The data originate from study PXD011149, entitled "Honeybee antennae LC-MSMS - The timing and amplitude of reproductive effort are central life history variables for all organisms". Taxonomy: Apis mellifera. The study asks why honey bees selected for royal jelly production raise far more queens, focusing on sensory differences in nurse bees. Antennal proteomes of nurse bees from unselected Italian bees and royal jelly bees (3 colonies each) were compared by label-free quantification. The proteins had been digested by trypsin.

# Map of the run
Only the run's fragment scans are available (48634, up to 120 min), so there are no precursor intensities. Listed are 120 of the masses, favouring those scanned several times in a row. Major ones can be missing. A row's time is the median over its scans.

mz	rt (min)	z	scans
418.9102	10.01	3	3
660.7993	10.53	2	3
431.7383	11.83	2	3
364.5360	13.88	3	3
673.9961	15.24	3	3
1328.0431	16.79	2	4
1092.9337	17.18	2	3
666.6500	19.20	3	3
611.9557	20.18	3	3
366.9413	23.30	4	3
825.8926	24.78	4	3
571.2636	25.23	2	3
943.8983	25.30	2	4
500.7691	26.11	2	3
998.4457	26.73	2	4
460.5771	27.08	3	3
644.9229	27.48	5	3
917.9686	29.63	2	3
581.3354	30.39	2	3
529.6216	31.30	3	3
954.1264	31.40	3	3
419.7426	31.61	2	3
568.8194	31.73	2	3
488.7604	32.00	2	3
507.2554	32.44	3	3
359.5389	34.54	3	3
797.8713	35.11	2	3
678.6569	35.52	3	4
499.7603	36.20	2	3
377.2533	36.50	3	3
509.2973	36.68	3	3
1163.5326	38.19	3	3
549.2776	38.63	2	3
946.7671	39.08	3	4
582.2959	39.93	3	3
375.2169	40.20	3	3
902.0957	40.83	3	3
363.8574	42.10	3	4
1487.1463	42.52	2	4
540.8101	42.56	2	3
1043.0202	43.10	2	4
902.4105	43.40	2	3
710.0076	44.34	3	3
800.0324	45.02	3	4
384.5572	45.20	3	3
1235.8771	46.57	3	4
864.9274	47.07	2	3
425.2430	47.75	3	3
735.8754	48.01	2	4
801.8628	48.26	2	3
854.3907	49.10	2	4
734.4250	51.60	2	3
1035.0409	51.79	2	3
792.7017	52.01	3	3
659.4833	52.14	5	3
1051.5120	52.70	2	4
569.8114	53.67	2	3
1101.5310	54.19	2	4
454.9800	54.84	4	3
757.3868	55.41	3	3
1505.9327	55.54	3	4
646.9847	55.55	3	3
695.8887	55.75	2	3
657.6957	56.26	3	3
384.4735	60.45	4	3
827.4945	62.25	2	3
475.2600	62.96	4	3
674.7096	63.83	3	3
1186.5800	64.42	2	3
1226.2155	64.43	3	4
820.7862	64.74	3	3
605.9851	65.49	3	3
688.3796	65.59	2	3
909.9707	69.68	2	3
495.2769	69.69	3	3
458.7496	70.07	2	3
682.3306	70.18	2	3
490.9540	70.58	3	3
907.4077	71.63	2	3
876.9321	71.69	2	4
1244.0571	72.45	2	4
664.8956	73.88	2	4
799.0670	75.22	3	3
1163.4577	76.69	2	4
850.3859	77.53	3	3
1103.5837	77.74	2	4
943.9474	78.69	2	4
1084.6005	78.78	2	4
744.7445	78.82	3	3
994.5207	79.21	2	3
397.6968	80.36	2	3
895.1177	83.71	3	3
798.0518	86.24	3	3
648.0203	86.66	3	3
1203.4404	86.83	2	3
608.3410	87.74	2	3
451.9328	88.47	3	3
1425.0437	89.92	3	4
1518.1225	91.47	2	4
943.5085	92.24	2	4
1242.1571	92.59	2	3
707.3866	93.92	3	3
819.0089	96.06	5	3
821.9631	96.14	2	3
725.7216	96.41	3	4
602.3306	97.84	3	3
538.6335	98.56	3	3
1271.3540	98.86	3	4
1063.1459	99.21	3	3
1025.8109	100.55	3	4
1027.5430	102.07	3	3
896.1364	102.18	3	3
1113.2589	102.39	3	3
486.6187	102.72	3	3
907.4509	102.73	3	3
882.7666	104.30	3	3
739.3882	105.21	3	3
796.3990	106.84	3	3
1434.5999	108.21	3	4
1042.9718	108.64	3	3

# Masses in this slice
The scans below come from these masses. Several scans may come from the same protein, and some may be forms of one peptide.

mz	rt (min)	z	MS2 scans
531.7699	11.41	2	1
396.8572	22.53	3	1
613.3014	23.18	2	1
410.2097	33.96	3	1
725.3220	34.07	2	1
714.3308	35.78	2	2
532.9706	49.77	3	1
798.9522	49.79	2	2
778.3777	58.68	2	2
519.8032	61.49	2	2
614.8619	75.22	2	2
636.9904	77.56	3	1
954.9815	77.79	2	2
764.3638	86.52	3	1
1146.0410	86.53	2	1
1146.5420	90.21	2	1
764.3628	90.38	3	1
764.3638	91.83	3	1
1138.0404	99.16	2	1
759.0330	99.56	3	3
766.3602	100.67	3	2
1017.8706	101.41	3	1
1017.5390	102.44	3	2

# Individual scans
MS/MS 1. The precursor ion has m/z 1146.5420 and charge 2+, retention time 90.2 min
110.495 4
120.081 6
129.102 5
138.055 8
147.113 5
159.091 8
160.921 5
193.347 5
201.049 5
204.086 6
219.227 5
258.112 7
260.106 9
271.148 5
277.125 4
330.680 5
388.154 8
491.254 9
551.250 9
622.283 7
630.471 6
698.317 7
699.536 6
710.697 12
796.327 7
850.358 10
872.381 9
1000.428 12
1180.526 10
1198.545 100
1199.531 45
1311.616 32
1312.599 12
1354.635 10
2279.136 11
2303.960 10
Possible identities:
#1 LAMQEFM(+15.99)ILPTGASSFSDAMK picked at isotope +1 (low)
#2 LAM(+15.99)QEFMILPTGASSFSDAMK picked at isotope +1 (very low)
These differ only in where the modification sits.
Source protein: Enolase (LOC552678, A0A7M7SRI2)
Matched peaks, taking the likeliest candidate: y_12+ at 1198.545, y_13+ at 1311.616, y_10+ at 1000.428, y_12-H2O+ at 1180.526, b_7-NH3+ at 850.358, y_5+ at 551.250, internal MQ at 260.106, y_8+ at 872.381, y_6+ at 698.317, immonium F at 120.081, y_1+ at 147.113, y_1-H2O+ at 129.102

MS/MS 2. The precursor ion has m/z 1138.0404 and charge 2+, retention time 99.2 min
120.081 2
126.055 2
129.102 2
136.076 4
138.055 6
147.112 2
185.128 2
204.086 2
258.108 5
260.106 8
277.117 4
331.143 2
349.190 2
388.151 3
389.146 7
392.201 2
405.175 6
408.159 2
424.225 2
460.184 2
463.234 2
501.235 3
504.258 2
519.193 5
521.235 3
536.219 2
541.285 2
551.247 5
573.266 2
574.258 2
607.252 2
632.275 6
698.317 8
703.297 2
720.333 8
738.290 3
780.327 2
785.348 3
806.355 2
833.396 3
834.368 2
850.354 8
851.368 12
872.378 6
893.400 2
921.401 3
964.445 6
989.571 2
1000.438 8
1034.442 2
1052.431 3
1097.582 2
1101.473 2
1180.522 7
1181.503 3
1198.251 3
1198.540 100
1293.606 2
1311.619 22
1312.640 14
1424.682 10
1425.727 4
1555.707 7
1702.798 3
Possible identities:
#1 LAMQEFMILPTGASSFSDAMK (very high)
Source protein: Enolase (LOC552678, A0A7M7SRI2)
Matched peaks: y_12+ at 1198.540, y_13+ at 1311.619, b_7+ at 851.368, y_14+ at 1424.682, y_6+ at 698.317, internal MQ at 260.106, b_6+ at 720.333, y_10+ at 1000.438, internal MQE at 389.146, y_12-H2O+ at 1180.522, b_8+ at 964.445, y_8+ at 872.378, internal QEF at 405.175, y_5+ at 551.247, internal QE at 258.108, internal EF at 277.117, y_12-NH3+ at 1181.503, y_7+ at 785.348, y_16+ at 1702.798, internal EFM at 408.159, y_3+ at 349.190, y_1-H2O+ at 129.102, y_13-H2O+ at 1293.606, y_1+ at 147.112, internal AMQE at 460.184, y_11+ at 1101.473, immonium F at 120.081, b_5+ at 573.266, internal FMI at 392.201, b_2+ at 185.128, internal AMQ at 331.143

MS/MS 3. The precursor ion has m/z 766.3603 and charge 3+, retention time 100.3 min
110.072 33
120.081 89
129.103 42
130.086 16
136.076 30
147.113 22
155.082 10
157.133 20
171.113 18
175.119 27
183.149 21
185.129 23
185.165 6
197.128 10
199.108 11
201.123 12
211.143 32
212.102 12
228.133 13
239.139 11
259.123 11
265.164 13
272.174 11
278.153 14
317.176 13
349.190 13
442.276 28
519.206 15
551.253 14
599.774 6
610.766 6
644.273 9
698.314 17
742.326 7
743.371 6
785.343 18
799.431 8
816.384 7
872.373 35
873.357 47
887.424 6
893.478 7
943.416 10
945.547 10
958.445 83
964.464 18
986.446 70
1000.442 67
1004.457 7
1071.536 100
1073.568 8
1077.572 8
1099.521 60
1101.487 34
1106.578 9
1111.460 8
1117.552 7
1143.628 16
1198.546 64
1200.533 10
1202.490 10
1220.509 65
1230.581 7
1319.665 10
Compared with scan 2, this peptide measures about 21.99 Da heavier. Recurring here: that scan's y_3+, y_5+, y_6+, y_7+, y_8+, y_10+, y_11+ and y_12+. Shifted by that mass: that scan's b_6+ to 742.326, b_7+ to 873.357, b_8+ to 986.446.
Possible identities:
#1 LAMQEFMILPTGASSFSDAMK with a sodium ion in place of a proton (+21.982 Da); the site is not settled (high)
Source protein: Enolase (LOC552678, A0A7M7SRI2)
Matched peaks: a_9+ at 1071.536, immonium F at 120.081, a_8+ at 958.445, b_8+ at 986.446, y_10+ at 1000.442, y_12+ at 1198.546, b_9+ at 1099.521, b_7+ at 873.357, y_1-H2O+ at 129.103, y_8+ at 872.373, y_11+ at 1101.487, internal LP at 211.143, b_2+ at 185.129, y_1+ at 147.113, internal LP-CO at 183.149, a_2+ at 157.133, internal PT-CO at 171.113, y_7+ at 785.343, y_6+ at 698.314, y_1-NH3+ at 130.086, y_2+ at 278.153, y_5+ at 551.253, y_3+ at 349.190, internal PT at 199.108, y_9+ at 943.416, b_6+ at 742.326, y_12++ at 599.774

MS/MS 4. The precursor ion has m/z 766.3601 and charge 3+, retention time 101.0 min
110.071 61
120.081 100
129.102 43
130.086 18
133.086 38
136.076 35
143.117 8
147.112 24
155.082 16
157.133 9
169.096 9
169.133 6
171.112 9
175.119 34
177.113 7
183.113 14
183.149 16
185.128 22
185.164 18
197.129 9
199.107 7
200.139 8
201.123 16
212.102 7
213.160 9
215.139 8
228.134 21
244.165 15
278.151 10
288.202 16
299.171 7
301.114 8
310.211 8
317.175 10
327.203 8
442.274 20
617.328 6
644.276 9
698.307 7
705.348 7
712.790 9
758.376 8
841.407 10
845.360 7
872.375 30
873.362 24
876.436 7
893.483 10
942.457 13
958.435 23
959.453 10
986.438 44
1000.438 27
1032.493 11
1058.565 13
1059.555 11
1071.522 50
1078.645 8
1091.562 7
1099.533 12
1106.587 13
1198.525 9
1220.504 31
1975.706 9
Possible identities:
#1 LAMQEFMILPTGASSFSDAMK with a sodium ion in place of a proton (+21.982 Da) (unlocalised) (low)
Source protein: Enolase (LOC552678, A0A7M7SRI2), if the peptide is right
Matched peaks: immonium F at 120.081, a_9+ at 1071.522, b_8+ at 986.438, y_1-H2O+ at 129.102, y_8+ at 872.375, y_10+ at 1000.438, y_1+ at 147.112, b_7+ at 873.362, b_2+ at 185.128, y_1-NH3+ at 130.086, b_9+ at 1099.533, y_2+ at 278.151, a_2+ at 157.133, y_12+ at 1198.525, a_7+ at 845.360, y_6+ at 698.307

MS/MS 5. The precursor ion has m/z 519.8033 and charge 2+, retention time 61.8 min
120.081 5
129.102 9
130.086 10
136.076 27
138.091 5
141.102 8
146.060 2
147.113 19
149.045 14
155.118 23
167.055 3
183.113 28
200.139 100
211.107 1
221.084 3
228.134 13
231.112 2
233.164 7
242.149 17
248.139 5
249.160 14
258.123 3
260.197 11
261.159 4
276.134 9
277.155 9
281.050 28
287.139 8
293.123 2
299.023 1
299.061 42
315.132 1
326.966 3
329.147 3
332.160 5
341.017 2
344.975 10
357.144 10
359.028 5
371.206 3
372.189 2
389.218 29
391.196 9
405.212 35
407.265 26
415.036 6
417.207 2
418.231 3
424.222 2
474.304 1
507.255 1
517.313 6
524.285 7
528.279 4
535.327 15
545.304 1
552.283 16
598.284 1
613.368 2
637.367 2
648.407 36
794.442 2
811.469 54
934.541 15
Possible identities:
#1 NLYLQFIK (very high)
Source protein: Enolase (LOC552678, A0A7M7SRI2)
Matched peaks: a_2+ at 200.139, y_6+ at 811.469, y_5+ at 648.407, internal YLQ at 405.212, internal LQF at 389.218, immonium Y at 136.076, y_3+ at 407.265, y_1+ at 147.113, internal LQ at 242.149, internal YLQF at 552.283, y_4+ at 535.327, internal LY-CO at 249.160, b_2+ at 228.134, y_2+ at 260.197, y_1-NH3+ at 130.086, y_1-H2O+ at 129.102, internal QF at 276.134, internal LY at 277.155, b_3+ at 391.196, internal FI-CO at 233.164, y_4-H2O+ at 517.313, immonium F at 120.081, internal QF-CO at 248.139, internal FI at 261.159, y_6-NH3+ at 794.442, b_2-NH3+ at 211.107

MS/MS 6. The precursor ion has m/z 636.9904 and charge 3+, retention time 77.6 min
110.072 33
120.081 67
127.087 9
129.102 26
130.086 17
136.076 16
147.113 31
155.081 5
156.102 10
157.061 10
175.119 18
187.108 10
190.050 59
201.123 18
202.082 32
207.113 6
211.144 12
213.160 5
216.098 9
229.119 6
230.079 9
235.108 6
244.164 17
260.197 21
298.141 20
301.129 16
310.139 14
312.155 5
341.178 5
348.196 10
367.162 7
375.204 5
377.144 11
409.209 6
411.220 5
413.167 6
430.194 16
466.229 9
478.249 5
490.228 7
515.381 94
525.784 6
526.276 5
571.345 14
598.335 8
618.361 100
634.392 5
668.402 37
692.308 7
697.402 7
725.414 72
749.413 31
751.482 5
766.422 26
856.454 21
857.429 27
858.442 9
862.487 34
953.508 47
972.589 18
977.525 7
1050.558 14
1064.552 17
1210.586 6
Possible identities:
#1 SNLDVTSQSDIDNFLLK (very high)
Source protein: Enolase (LOC552678, A0A7M7SRI2)
Matched peaks: immonium F at 120.081, y_7+ at 862.487, b_2+ at 202.082, y_6+ at 749.413, y_1+ at 147.113, y_1-H2O+ at 129.102, y_2+ at 260.197, b_3-NH3+ at 298.141, y_9+ at 1064.552, y_1-NH3+ at 130.086, b_4+ at 430.194, internal DNF at 377.144, y_8+ at 977.525, internal IDNF at 490.228, b_4-NH3+ at 413.167, y_5+ at 634.392, internal NFL at 375.204
Likely interfering peptide: FSLLHVC(+57.02)PPMGPPDVLK (3+), giving b_2+ at 235.108, y_5+ at 571.345, b_5+ at 598.335, b_6+ at 697.402, y_7+ at 725.414, y_8+ at 856.454, b_7+ at 857.429, y_9+ at 953.508, y_10+ at 1050.558, y_11+ at 1210.586

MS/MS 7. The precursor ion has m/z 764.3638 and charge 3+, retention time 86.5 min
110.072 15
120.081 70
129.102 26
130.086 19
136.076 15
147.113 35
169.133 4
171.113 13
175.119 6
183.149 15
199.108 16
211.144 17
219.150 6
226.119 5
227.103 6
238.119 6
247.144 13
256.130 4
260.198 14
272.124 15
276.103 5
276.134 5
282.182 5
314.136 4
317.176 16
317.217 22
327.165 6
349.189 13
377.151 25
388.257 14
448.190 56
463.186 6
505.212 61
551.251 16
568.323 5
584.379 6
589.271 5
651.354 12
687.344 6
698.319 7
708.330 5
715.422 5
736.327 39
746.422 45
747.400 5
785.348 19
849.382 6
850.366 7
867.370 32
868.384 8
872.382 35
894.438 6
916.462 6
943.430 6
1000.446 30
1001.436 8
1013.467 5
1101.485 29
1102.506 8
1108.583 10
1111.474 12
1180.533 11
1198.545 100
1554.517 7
Compared with scan 2, the neutral mass is about 16.00 Da heavier. The peaks in common include scan 2's y_3+, y_5+, y_6+, y_7+, y_8+, y_10+, y_11+ and y_12+. Moved by the same mass: scan 2's b_5+ to 589.271, b_6+ to 736.327, b_7+ to 867.370.
Possible identities:
#1 LAM(+15.99)QEFMILPTGASSFSDAMK (very high)
Source protein: Enolase (LOC552678, A0A7M7SRI2)
Matched peaks: y_12+ at 1198.545, immonium F at 120.081, b_6+ at 736.327, y_1+ at 147.113, y_8+ at 872.382, b_7+ at 867.370, y_10+ at 1000.446, y_11+ at 1101.485, y_1-H2O+ at 129.102, y_1-NH3+ at 130.086, y_7+ at 785.348, internal LP at 211.144, y_5+ at 551.251, internal PT at 199.108, internal LP-CO at 183.149, y_3+ at 349.189, internal PT-CO at 171.113, y_12-H2O+ at 1180.533, y_6+ at 698.319, internal PTGA at 327.165, y_9+ at 943.430, internal PTG-H2O at 238.119, b_8-CH4SO+ at 916.462, y_5++ at 276.134, internal M(+15.99)Q at 276.103, b_5+ at 589.271, internal PTG at 256.130

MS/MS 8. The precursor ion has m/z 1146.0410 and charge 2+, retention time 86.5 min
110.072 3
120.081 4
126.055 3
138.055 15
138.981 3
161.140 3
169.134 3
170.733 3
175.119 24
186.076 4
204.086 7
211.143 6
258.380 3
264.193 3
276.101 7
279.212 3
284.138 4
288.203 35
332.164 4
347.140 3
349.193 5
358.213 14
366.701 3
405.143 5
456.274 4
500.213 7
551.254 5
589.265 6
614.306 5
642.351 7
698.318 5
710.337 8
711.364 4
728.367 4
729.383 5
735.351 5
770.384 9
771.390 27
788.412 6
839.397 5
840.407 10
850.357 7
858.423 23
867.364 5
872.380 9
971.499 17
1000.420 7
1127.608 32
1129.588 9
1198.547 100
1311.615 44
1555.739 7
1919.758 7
The same neutral mass as scan 7, at another charge and at about the same time. Recurring here: that scan's b_5+, b_7+, y_3+, y_5+, y_6+, y_8+ and y_12+.
Possible identities:
#1 LAM(+15.99)QEFMILPTGASSFSDAMK (very high)
Source protein: Enolase (LOC552678, A0A7M7SRI2)
Matched peaks: y_12+ at 1198.547, y_13+ at 1311.615, internal MIL at 358.213, y_8+ at 872.380, y_15+ at 1555.739, b_7-NH3+ at 850.357, b_5+ at 589.265, y_3+ at 349.193, b_7+ at 867.364, internal M(+15.99)QE at 405.143, y_6+ at 698.318, y_5+ at 551.254, b_3+ at 332.164, immonium F at 120.081, internal AM(+15.99)Q at 347.140

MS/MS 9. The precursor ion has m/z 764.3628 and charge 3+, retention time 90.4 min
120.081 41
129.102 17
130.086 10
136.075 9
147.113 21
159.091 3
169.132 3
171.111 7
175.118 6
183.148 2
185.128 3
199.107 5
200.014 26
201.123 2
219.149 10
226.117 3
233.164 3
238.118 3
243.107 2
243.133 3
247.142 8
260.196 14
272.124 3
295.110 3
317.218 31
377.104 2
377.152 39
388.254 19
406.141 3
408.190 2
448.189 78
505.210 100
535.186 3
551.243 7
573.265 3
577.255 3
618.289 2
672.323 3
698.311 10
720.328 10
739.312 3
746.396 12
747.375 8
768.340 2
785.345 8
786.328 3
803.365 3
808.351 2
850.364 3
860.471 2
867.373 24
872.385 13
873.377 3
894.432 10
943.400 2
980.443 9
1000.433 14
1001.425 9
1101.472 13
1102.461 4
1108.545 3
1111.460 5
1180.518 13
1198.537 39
Same neutral mass as scan 8, at another charge, but 4 min later. A modification may sit on another residue here, which would move the fragments between the two sites. Shared peaks include that scan's b_7+, y_5+, y_6+, y_8+ and y_12+.
Possible identities:
#1 LAMQEFM(+15.99)ILPTGASSFSDAMK (very high)
Source protein: Enolase (LOC552678, A0A7M7SRI2)
Matched peaks: immonium F at 120.081, y_12+ at 1198.537, b_7+ at 867.373, y_1+ at 147.113, y_1-H2O+ at 129.102, y_10+ at 1000.433, y_8+ at 872.385, y_11+ at 1101.472, y_12-H2O+ at 1180.518, b_6+ at 720.328, y_1-NH3+ at 130.086, y_6+ at 698.311, b_8+ at 980.443, y_7+ at 785.345, y_5+ at 551.243, b_5+ at 573.265, b_2+ at 185.128, b_7-NH3+ at 850.364, b_7-CH4SO+ at 803.365, internal FM(+15.99)I at 408.190, y_9+ at 943.400

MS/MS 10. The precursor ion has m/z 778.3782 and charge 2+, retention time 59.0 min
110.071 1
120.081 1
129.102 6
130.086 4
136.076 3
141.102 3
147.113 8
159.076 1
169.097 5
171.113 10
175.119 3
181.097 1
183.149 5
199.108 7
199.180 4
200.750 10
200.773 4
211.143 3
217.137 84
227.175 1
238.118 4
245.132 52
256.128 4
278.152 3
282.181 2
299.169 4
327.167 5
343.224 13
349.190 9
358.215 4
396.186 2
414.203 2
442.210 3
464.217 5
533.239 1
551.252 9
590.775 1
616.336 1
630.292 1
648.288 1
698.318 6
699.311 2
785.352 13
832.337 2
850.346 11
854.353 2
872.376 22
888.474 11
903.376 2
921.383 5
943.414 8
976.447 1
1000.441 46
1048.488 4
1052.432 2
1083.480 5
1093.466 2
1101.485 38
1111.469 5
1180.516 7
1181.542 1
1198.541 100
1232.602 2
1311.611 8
Compared with scan 2, the neutral mass is about 719.32 Da lighter. Shared peaks include scan 2's y_5+, y_6+, y_7+, y_8+, y_10+, y_11+, y_12+ and y_13+.
Possible identities:
#1 MILPTGASSFSDAMK (very high)
Source protein: Enolase (LOC552678, A0A7M7SRI2)
Matched peaks: y_12+ at 1198.541, a_2+ at 217.137, b_2+ at 245.132, y_10+ at 1000.441, y_11+ at 1101.485, y_8+ at 872.376, y_7+ at 785.352, internal PT-CO at 171.113, y_3+ at 349.190, y_5+ at 551.252, y_9+ at 943.414, y_13+ at 1311.611, y_1+ at 147.113, internal PT at 199.108, y_12-H2O+ at 1180.516, y_6+ at 698.318, y_1-H2O+ at 129.102, y_11-H2O+ at 1083.480, internal PTGA at 327.167, y_4+ at 464.217, internal LP-CO at 183.149, internal IL-CO at 199.180, internal PTG-H2O at 238.118, internal PTG at 256.128, y_1-NH3+ at 130.086, b_3+ at 358.215, internal LP at 211.143, y_2+ at 278.152, internal TG at 159.076, immonium F at 120.081, internal IL at 227.175, internal PT-H2O at 181.097, y_5-H2O+ at 533.239, y_12-H2O++ at 590.775

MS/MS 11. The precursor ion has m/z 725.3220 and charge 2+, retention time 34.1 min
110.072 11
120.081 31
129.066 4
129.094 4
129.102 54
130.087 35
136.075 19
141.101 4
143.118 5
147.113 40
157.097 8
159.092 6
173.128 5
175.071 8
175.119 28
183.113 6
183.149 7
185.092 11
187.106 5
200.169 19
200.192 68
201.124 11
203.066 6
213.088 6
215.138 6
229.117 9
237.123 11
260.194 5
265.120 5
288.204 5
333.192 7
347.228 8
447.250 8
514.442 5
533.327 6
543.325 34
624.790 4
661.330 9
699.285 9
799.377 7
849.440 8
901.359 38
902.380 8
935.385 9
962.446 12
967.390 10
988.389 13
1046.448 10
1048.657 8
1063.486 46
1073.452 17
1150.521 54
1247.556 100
Possible identities:
#1 SDPSTYLDSDSLK and a sodium ion in place of a proton (+21.982 Da), position not fixed by the fragments (high)
Source protein: Enolase (LOC552678, A0A7M7SRI2)
Matched peaks: y_11+ at 1247.556, y_10+ at 1150.521, y_1-H2O+ at 129.102, y_9+ at 1063.486, y_1+ at 147.113, b_8+ at 901.359, y_1-NH3+ at 130.087, immonium Y at 136.075, b_9+ at 988.389, y_8+ at 962.446, internal PS at 185.092, internal SL at 201.124, y_9-NH3+ at 1046.448, a_2+ at 175.071, y_3+ at 347.228, internal PS-CO at 157.097, y_7+ at 799.377, internal SL-H2O at 183.113, b_2+ at 203.066, internal DP at 213.088, internal SL-CO at 173.128, y_2+ at 260.194

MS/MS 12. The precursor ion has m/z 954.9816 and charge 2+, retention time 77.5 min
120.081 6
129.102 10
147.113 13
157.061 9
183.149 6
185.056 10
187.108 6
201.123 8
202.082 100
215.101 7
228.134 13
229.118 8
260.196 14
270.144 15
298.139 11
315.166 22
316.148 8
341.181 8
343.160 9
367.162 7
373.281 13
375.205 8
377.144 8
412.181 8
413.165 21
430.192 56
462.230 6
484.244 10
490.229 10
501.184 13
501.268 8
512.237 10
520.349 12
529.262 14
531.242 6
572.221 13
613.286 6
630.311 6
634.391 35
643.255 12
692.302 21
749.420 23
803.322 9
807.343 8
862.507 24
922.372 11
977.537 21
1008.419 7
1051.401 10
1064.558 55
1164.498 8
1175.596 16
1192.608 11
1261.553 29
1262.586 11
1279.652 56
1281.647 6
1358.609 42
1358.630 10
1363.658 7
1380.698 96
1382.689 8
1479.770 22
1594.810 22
The same neutral mass as scan 6, at another charge and at about the same time. The peaks in common include that scan's b_4+, y_1+, y_2+, y_5+, y_6+, y_7+, y_8+ and y_9+.
Possible identities:
#1 SNLDVTSQSDIDNFLLK (very high)
Source protein: Enolase (LOC552678, A0A7M7SRI2)
Matched peaks: b_2+ at 202.082, y_12+ at 1380.698, y_11+ at 1279.652, b_4+ at 430.192, y_9+ at 1064.558, y_5+ at 634.391, y_7+ at 862.507, y_6+ at 749.420, y_13+ at 1479.770, b_3+ at 315.166, y_14+ at 1594.810, b_4-NH3+ at 413.165, y_8+ at 977.537, y_10-NH3+ at 1175.596, b_5+ at 529.262, y_2+ at 260.196, y_1+ at 147.113, y_3+ at 373.281, internal NL at 228.134, y_4+ at 520.349, b_3-NH3+ at 298.139, y_10+ at 1192.608, b_2-NH3+ at 185.056, internal IDNF at 490.229, y_1-H2O+ at 129.102, b_5-NH3+ at 512.237, internal NLD at 343.160, internal DVT at 316.148, internal DNF at 377.144, internal LD at 229.118, internal VT at 201.123, b_4-H2O+ at 412.181, internal NFL at 375.205, a_5+ at 501.268, internal DV at 215.101, b_6-NH3+ at 613.286, internal DV-CO at 187.108, immonium F at 120.081, b_6+ at 630.311

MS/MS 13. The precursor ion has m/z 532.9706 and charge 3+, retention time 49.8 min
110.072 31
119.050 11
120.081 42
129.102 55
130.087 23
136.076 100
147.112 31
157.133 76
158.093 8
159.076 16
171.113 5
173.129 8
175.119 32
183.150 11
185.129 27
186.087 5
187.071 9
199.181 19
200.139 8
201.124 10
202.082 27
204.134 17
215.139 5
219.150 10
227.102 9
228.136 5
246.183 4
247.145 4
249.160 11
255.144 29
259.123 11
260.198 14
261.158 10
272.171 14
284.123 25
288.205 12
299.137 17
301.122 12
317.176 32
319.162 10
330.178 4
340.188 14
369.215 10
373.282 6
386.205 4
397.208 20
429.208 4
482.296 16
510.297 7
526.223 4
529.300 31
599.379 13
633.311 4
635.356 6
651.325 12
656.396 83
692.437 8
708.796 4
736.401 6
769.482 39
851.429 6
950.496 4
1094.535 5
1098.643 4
Possible identities:
#1 AISNINNTIGPELIK (very high)
Source protein: Enolase (LOC552678, A0A7M7SRI2)
Matched peaks: y_6+ at 656.396, a_2+ at 157.133, y_1-H2O+ at 129.102, y_7+ at 769.482, y_1+ at 147.112, b_2+ at 185.129, internal GPE at 284.123, y_1-NH3+ at 130.087, internal IGPE at 397.208, internal PEL at 340.188, y_2+ at 260.198, y_5+ at 599.379, internal TIGP at 369.215, y_3+ at 373.282, b_4+ at 386.205, internal SNIN at 429.208

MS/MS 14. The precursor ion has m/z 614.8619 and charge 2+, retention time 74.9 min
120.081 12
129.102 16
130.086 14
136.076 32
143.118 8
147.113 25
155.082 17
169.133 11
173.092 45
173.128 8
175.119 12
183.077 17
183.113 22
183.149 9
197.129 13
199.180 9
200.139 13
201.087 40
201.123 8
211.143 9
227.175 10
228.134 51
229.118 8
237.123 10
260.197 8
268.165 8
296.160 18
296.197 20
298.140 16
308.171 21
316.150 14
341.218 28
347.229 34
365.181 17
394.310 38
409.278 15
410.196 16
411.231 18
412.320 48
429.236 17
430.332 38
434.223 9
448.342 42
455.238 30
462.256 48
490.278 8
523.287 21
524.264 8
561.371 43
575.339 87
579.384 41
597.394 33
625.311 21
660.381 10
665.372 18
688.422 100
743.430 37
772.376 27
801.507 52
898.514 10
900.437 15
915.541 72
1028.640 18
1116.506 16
Possible identities:
#1 EALNLIIDSIK (very high)
Source protein: Enolase (LOC552678, A0A7M7SRI2)
Matched peaks: y_6+ at 688.422, y_5+ at 575.339, y_8+ at 915.541, y_7+ at 801.507, internal LN at 228.134, y_4+ at 462.256, a_2+ at 173.092, b_2+ at 201.087, y_3+ at 347.229, internal LNL at 341.218, y_1+ at 147.113, internal SI-H2O at 183.113, b_5-H2O+ at 523.287, b_3-H2O+ at 296.160, y_9+ at 1028.640, b_2-H2O+ at 183.077, internal IIDS at 429.236, internal IDS-H2O at 298.140, y_1-H2O+ at 129.102, y_1-NH3+ at 130.086, internal IDS at 316.150, internal LN-CO at 200.139, internal LI at 227.175, internal LI-CO at 199.180, y_2+ at 260.197, internal SI at 201.123, internal SI-CO at 173.128, internal ID at 229.118

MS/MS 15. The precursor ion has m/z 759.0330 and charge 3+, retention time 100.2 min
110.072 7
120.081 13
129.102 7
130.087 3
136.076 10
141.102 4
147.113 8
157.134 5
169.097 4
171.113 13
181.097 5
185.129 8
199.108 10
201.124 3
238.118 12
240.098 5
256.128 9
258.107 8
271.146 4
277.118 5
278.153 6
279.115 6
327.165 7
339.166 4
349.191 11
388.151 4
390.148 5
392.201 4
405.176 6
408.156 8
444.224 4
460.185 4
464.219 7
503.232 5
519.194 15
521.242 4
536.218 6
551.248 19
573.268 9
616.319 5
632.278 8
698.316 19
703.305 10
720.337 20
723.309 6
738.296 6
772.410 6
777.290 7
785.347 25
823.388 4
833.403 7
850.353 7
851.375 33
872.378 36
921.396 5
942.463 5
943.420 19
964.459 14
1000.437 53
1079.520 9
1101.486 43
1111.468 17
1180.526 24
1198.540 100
Same neutral mass as scan 2, in a different charge state. The peaks in common include that scan's y_3+, y_5+, y_6+, y_7+, y_8+, y_10+, y_11+ and y_12+.
Possible identities:
#1 LAMQEFMILPTGASSFSDAMK (very high)
Source protein: Enolase (LOC552678, A0A7M7SRI2)
Matched peaks: y_12+ at 1198.540, y_10+ at 1000.437, y_11+ at 1101.486, y_8+ at 872.378, b_7+ at 851.375, y_7+ at 785.347, y_12-H2O+ at 1180.526, b_6+ at 720.337, y_6+ at 698.316, y_5+ at 551.248, y_9+ at 943.420, b_8+ at 964.459, internal PT-CO at 171.113, immonium F at 120.081, internal PTG-H2O at 238.118, y_3+ at 349.191, internal PT at 199.108, b_6-NH3+ at 703.305, internal PTG at 256.128, b_5+ at 573.268, internal QE at 258.107, y_1+ at 147.113, internal EFM at 408.156, b_2+ at 185.129, y_4+ at 464.219, internal PTGA at 327.165, y_1-H2O+ at 129.102, internal QEF at 405.176, y_2+ at 278.153, internal MQEF at 536.218, internal FM at 279.115, internal EF at 277.118, internal EFM-H2O at 390.148, internal PT-H2O at 181.097, internal QE-H2O at 240.098, a_2+ at 157.134, a_7+ at 823.388, internal FMI at 392.201, internal AMQE at 460.185, b_4+ at 444.224, internal EFMI at 521.242, y_1-NH3+ at 130.087

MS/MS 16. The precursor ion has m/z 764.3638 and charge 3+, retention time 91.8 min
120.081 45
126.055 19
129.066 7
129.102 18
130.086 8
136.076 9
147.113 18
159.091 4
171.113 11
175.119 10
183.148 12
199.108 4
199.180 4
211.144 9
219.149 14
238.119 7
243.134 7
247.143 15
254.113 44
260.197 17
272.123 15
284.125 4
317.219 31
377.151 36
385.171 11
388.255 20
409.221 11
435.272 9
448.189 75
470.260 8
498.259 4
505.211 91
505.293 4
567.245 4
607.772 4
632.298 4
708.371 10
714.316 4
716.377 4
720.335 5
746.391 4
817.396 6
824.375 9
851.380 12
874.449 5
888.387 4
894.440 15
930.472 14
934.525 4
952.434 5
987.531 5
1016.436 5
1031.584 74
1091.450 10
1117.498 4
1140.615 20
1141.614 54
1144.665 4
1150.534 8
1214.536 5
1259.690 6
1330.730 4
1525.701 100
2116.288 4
Against scan 15, this peptide measures about 15.99 Da heavier. Recurring here: that scan's b_6+, b_7+ and y_1+. Shifted by that mass: scan 15's y_5+ to 567.245, y_6+ to 714.316, y_10+ to 1016.436, y_12+ to 1214.536.
Possible identities:
#1 LAMQEFMILPTGASSFSDAM(+15.99)K (high)
Source protein: Enolase (LOC552678, A0A7M7SRI2)
Matched peaks: immonium F at 120.081, y_1+ at 147.113, y_1-H2O+ at 129.102, b_7+ at 851.380, y_8-CH4SO+ at 824.375, y_1-NH3+ at 130.086, y_12-CH4SO+ at 1150.534, y_12+ at 1214.536, b_6+ at 720.335, y_10+ at 1016.436, y_10-CH4SO+ at 952.434, y_5++ at 284.125, y_12++ at 607.772, y_5+ at 567.245, y_6+ at 714.316
Likely interfering peptide: TPADLPLIAIDSFR (2+), giving y_1+ at 175.119, b_2+ at 199.108, b_4+ at 385.171, y_3+ at 409.221, b_5+ at 498.259, y_6+ at 708.371, y_9+ at 1031.584, y_12+ at 1330.730

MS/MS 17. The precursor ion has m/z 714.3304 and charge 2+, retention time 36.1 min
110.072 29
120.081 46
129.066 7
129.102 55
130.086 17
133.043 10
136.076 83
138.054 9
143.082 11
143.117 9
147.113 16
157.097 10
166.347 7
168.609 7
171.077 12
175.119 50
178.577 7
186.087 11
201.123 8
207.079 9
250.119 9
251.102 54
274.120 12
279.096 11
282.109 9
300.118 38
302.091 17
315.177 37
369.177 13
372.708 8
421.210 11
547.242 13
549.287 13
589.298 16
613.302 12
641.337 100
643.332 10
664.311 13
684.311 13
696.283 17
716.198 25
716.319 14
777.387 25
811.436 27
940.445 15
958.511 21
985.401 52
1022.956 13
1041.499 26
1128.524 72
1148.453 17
Relative to scan 11, this peptide measures about 21.98 Da lighter. Recurring here: scan 11's y_1+. Moved by the same mass: scan 11's y_7+ to 777.387, y_8+ to 940.445, y_9+ to 1041.499, y_10+ to 1128.524.
Possible identities:
#1 SDPSTYLDSDSLK (very high)
Source protein: Enolase (LOC552678, A0A7M7SRI2)
Matched peaks: immonium Y at 136.076, y_10+ at 1128.524, y_1-H2O+ at 129.102, b_3+ at 300.118, y_9+ at 1041.499, y_7+ at 777.387, y_1-NH3+ at 130.086, y_1+ at 147.113, y_8+ at 940.445, y_5+ at 549.287, y_6+ at 664.311, y_11++ at 613.302, b_3-H2O+ at 282.109

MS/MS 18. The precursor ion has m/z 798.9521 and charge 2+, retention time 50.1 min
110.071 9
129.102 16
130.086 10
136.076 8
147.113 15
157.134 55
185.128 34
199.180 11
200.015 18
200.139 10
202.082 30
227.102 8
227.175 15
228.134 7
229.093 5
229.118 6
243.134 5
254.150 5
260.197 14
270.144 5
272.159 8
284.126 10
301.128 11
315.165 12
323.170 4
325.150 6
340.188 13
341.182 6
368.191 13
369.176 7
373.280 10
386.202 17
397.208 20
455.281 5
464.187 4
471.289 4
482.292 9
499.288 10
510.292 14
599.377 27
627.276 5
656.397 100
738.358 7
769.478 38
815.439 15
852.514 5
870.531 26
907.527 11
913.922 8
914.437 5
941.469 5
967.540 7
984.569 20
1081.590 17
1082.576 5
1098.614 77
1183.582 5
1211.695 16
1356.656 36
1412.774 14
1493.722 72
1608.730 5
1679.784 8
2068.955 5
The same neutral mass as scan 13, at another charge and at about the same time. The peaks in common include that scan's b_2+, b_4+, y_1+, y_2+, y_3+, y_5+, y_6+ and y_7+.
Possible identities:
#1 AISNINNTIGPELIK (very high)
Source protein: Enolase (LOC552678, A0A7M7SRI2)
Matched peaks: y_6+ at 656.397, y_10+ at 1098.614, a_2+ at 157.134, y_7+ at 769.478, b_2+ at 185.128, internal SN at 202.082, y_5+ at 599.377, y_8+ at 870.531, y_9+ at 984.569, internal IGPE at 397.208, y_10-NH3+ at 1081.590, b_4+ at 386.202, y_11+ at 1211.695, y_1-H2O+ at 129.102, internal LI at 227.175, y_1+ at 147.113, y_2+ at 260.197, y_13+ at 1412.774, b_4-H2O+ at 368.191, internal PEL at 340.188, internal ISN at 315.165, internal LI-CO at 199.180, y_1-NH3+ at 130.086, internal GPE at 284.126, b_5+ at 499.288, y_3+ at 373.280, internal NI-CO at 200.139, internal PE at 227.102, b_3+ at 272.159, y_9-NH3+ at 967.540, internal NI at 228.134, b_4-NH3+ at 369.176, b_3-H2O+ at 254.150, y_8-H2O+ at 852.514, internal EL at 243.134, internal NN at 229.093, a_5+ at 471.289

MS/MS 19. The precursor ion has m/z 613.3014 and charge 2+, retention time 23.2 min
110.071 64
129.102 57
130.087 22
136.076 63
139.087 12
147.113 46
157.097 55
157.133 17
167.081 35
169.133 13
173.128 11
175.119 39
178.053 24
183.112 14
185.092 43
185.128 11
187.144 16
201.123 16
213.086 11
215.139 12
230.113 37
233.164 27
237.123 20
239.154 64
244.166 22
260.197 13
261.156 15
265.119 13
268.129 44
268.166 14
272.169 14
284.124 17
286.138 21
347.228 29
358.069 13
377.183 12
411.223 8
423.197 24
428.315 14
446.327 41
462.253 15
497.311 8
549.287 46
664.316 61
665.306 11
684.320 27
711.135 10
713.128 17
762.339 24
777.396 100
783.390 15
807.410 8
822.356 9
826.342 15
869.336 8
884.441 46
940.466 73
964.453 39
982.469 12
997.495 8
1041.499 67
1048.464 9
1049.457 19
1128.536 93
Relative to scan 17, this peptide measures about 202.06 Da lighter. Shared peaks include scan 17's y_1+, y_5+, y_6+, y_7+, y_8+, y_9+ and y_10+.
Possible identities:
#1 PSTYLDSDSLK (very high)
Source protein: Enolase (LOC552678, A0A7M7SRI2)
Matched peaks: y_7+ at 777.396, y_10+ at 1128.536, y_8+ at 940.466, y_9+ at 1041.499, immonium Y at 136.076, y_6+ at 664.316, y_1-H2O+ at 129.102, a_2+ at 157.097, y_5+ at 549.287, y_1+ at 147.113, b_3-H2O+ at 268.129, b_2+ at 185.092, b_2-H2O+ at 167.081, y_3+ at 347.228, y_1-NH3+ at 130.087, b_3+ at 286.138, internal TY-CO at 237.123, internal SL at 201.123, y_4+ at 462.253, internal SL-H2O at 183.112, internal TY at 265.119, y_2+ at 260.197, internal SL-CO at 173.128

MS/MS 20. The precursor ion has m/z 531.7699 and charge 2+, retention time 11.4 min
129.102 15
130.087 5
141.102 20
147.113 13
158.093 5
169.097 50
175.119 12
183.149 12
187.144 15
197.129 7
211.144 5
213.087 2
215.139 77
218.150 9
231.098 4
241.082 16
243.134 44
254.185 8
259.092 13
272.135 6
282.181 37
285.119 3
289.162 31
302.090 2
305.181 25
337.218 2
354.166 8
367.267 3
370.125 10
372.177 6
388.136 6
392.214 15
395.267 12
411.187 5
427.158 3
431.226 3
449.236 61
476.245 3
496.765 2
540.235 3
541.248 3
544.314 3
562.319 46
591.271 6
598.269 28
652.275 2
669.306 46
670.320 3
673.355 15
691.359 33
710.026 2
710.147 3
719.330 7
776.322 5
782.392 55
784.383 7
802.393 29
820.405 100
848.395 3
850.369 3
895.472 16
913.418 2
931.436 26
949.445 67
Possible identities:
#1 IEEELGSSAK (very high)
Source protein: Enolase (LOC552678, A0A7M7SRI2)
Matched peaks: y_8+ at 820.405, a_2+ at 215.139, y_9+ at 949.445, y_5+ at 449.236, y_6+ at 562.319, b_2+ at 243.134, y_7+ at 691.359, y_8-H2O+ at 802.393, y_9-H2O+ at 931.436, y_3+ at 305.181, internal EE-H2O at 241.082, y_4+ at 392.214, y_1-H2O+ at 129.102, y_7-H2O+ at 673.355, internal EE at 259.092, y_1+ at 147.113, internal EEE-H2O at 370.125, y_2+ at 218.150, b_3-H2O+ at 354.166, b_3+ at 372.177, internal EEE at 388.136, y_1-NH3+ at 130.087, internal EE-CO at 231.098, y_5-H2O+ at 431.226, y_6-H2O+ at 544.314

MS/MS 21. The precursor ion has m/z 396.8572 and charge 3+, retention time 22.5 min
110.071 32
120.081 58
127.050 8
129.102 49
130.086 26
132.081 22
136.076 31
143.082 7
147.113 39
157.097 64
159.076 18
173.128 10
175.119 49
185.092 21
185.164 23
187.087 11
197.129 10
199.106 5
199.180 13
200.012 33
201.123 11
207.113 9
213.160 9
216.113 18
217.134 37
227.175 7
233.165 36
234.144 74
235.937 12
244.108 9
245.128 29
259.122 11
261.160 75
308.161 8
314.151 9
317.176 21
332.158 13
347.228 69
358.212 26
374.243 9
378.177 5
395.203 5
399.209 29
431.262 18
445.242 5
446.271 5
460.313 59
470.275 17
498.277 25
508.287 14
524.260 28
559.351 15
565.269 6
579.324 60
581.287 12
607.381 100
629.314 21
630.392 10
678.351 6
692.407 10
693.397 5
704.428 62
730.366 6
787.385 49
Possible identities:
#1 SAGWGTMVSHR (high)
Source protein: Enolase (LOC552678, A0A7M7SRI2)
Matched peaks: y_7+ at 787.385, y_1+ at 175.119, immonium H at 110.071, y_3+ at 399.209, y_4+ at 498.277, y_5+ at 629.314, b_2+ at 159.076, y_6+ at 730.366
Likely interfering peptide: SPFILSK (2+), giving y_1+ at 147.113, b_2+ at 185.092, y_2+ at 234.144, b_3+ at 332.158, y_3+ at 347.228, b_4+ at 445.242, y_4+ at 460.313, y_5+ at 607.381, y_6+ at 704.428

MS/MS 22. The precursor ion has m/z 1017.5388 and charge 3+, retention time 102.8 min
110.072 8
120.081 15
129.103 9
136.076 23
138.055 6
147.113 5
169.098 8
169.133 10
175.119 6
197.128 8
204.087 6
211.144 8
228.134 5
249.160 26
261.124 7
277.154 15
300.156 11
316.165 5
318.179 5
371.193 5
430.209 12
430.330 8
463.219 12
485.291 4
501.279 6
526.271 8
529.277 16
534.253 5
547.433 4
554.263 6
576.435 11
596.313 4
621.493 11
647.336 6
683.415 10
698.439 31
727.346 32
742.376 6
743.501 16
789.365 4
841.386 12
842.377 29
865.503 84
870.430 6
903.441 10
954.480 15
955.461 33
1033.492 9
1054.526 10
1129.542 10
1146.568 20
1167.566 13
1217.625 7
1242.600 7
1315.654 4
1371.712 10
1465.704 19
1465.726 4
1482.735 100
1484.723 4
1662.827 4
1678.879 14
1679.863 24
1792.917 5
Possible identities:
#1 YIADLAGNTNIILPVPAFNVINGGSHAGNK (high)
Source protein: Enolase (LOC552678, A0A7M7SRI2)
Matched peaks: y_15+ at 1482.735, y_8+ at 727.346, a_2+ at 249.160, immonium Y at 136.076, b_11+ at 1146.568, internal PAFNV at 529.277, b_2+ at 277.154, immonium F at 120.081, y_10+ at 954.480, y_17+ at 1678.879, y_12+ at 1167.566, internal PAFN at 430.209, b_4+ at 463.219, y_9+ at 841.386, internal IAD at 300.156, internal PV-CO at 169.133, b_11-NH3+ at 1129.542, b_10+ at 1033.492, y_1-H2O+ at 129.103, y_5+ at 526.271, immonium H at 110.072, internal LP at 211.144, internal PA at 169.098, internal PV at 197.128, b_6+ at 647.336, y_1+ at 147.113, internal PAF at 316.165, internal ADLA at 371.193, internal NI at 228.134, y_3+ at 318.179, y_15-NH3+ at 1465.726

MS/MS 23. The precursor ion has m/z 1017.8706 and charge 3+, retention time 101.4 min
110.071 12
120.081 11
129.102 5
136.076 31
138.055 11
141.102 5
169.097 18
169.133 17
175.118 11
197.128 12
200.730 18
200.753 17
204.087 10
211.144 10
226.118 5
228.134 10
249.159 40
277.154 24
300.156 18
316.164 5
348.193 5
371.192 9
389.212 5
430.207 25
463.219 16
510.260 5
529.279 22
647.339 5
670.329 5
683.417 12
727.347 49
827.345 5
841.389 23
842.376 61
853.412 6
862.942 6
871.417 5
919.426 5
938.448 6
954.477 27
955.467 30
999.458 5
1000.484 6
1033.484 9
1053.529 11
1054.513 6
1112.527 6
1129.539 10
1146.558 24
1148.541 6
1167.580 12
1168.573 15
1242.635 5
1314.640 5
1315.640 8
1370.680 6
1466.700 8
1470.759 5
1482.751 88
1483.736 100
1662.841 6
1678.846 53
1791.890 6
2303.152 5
Against scan 22, the neutral mass is about 1.00 Da heavier. Recurring here: that scan's b_2+, b_4+, b_6+, b_10+ and y_8+. Moved by the same mass: scan 22's y_9+ to 842.376, y_10+ to 955.467, y_12+ to 1168.573, y_15+ to 1483.736.
Possible identities:
#1 YIADLAGNTNIILPVPAFNVIN(+0.98)GGSHAGNK (moderate)
#2 YIADLAGNTNIILPVPAFN(+0.98)VINGGSHAGNK (very low)
#3 YIADLAGNTNIILPVPAFNVINGGSHAGNK picked at isotope +1 (very low)
Source protein: Enolase (LOC552678, A0A7M7SRI2)
Matched peaks, taking the likeliest candidate: y_15+ at 1483.736, y_9+ at 842.376, y_8+ at 727.347, a_2+ at 249.159, immonium Y at 136.076, y_10+ at 955.467, internal PAFN at 430.207, b_2+ at 277.154, internal PAFNV at 529.279, internal PA at 169.097, internal IAD at 300.156, internal PV-CO at 169.133, b_4+ at 463.219, y_12+ at 1168.573, internal PV at 197.128, immonium H at 110.071, immonium F at 120.081, internal LP at 211.144, internal NI at 228.134, b_11-NH3+ at 1129.539, b_10+ at 1033.484, internal ADLA at 371.192, y_15-NH3+ at 1466.700, y_13+ at 1315.640, y_17-NH3+ at 1662.841, y_10-NH3+ at 938.448, y_11+ at 1054.513, internal PAF at 316.164, internal PA-CO at 141.102, b_3+ at 348.193, y_7+ at 670.329, b_12-NH3+ at 1242.635, y_1-H2O+ at 129.102, b_6+ at 647.339, y_4+ at 389.212

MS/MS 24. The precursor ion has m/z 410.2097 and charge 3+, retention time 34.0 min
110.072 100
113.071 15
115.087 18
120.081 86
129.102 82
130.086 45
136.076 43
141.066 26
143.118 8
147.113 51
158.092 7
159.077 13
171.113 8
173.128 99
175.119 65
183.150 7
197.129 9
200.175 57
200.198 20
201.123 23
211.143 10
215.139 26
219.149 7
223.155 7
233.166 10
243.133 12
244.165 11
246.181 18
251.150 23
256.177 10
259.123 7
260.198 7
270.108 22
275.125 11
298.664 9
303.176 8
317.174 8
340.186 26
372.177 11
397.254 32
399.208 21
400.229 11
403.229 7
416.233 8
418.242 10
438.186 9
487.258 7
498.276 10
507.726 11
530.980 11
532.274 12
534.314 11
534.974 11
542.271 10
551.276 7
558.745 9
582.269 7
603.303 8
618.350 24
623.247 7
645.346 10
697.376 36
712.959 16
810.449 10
Possible identities:
#1 MGTEIYHHLK (high)
Source protein: Enolase (LOC552678, A0A7M7SRI2)
Matched peaks: immonium H at 110.072, y_1-H2O+ at 129.102, y_1+ at 147.113, y_1-NH3+ at 130.086, immonium Y at 136.076, y_5+ at 697.376, y_3+ at 397.254, y_4+ at 534.314, internal YHH at 438.186, y_2+ at 260.198

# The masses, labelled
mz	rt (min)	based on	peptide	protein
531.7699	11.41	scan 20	IEEELGSSAK	Enolase (A0A7M7SRI2)
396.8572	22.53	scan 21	SAGWGTMVSHR	Enolase (A0A7M7SRI2)
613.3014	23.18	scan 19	PSTYLDSDSLK	Enolase (A0A7M7SRI2)
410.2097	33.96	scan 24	MGTEIYHHLK	Enolase (A0A7M7SRI2)
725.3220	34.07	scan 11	SDPSTYLDSDSLK and a sodium ion in place of a proton (+21.982 Da), position not fixed by the fragments	Enolase (A0A7M7SRI2)
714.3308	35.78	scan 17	SDPSTYLDSDSLK	Enolase (A0A7M7SRI2)
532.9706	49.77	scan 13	AISNINNTIGPELIK	Enolase (A0A7M7SRI2)
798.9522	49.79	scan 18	AISNINNTIGPELIK	Enolase (A0A7M7SRI2)
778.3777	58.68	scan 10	MILPTGASSFSDAMK	Enolase (A0A7M7SRI2)
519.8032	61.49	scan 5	NLYLQFIK	Enolase (A0A7M7SRI2)
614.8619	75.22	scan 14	EALNLIIDSIK	Enolase (A0A7M7SRI2)
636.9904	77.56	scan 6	SNLDVTSQSDIDNFLLK	Enolase (A0A7M7SRI2)
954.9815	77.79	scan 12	SNLDVTSQSDIDNFLLK	Enolase (A0A7M7SRI2)
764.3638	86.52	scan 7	LAM(+15.99)QEFMILPTGASSFSDAMK	Enolase (A0A7M7SRI2)
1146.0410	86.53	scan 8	LAM(+15.99)QEFMILPTGASSFSDAMK	Enolase (A0A7M7SRI2)
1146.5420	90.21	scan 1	LAMQEFM(+15.99)ILPTGASSFSDAMK picked at isotope +1 (site uncertain)	Enolase (A0A7M7SRI2)
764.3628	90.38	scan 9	LAMQEFM(+15.99)ILPTGASSFSDAMK	Enolase (A0A7M7SRI2)
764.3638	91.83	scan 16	LAMQEFMILPTGASSFSDAM(+15.99)K	Enolase (A0A7M7SRI2)
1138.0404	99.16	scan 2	LAMQEFMILPTGASSFSDAMK	Enolase (A0A7M7SRI2)
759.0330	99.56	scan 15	LAMQEFMILPTGASSFSDAMK	Enolase (A0A7M7SRI2)
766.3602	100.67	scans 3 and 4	LAMQEFMILPTGASSFSDAMK, carrying a sodium ion in place of a proton (+21.982 Da) at an undetermined site	Enolase (A0A7M7SRI2)
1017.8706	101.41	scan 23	YIADLAGNTNIILPVPAFNVIN(+0.98)GGSHAGNK (modification uncertain)	Enolase (A0A7M7SRI2)
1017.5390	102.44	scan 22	YIADLAGNTNIILPVPAFNVINGGSHAGNK	Enolase (A0A7M7SRI2)

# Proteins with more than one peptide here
- Scans 1, 2, 3, 5, 6, 7, 8, 9, 10, 11, 12, 13, 14, 15, 16, 17, 18, 19, 20, 21, 22, 23 and 24: 12 peptides of Enolase (LOC552678, A0A7M7SRI2). These scans cover residues 66-97, 134-194, 223-233, 267-287, 364-374 and 415-424 of its 435 residues. Scan 4 may belong here too.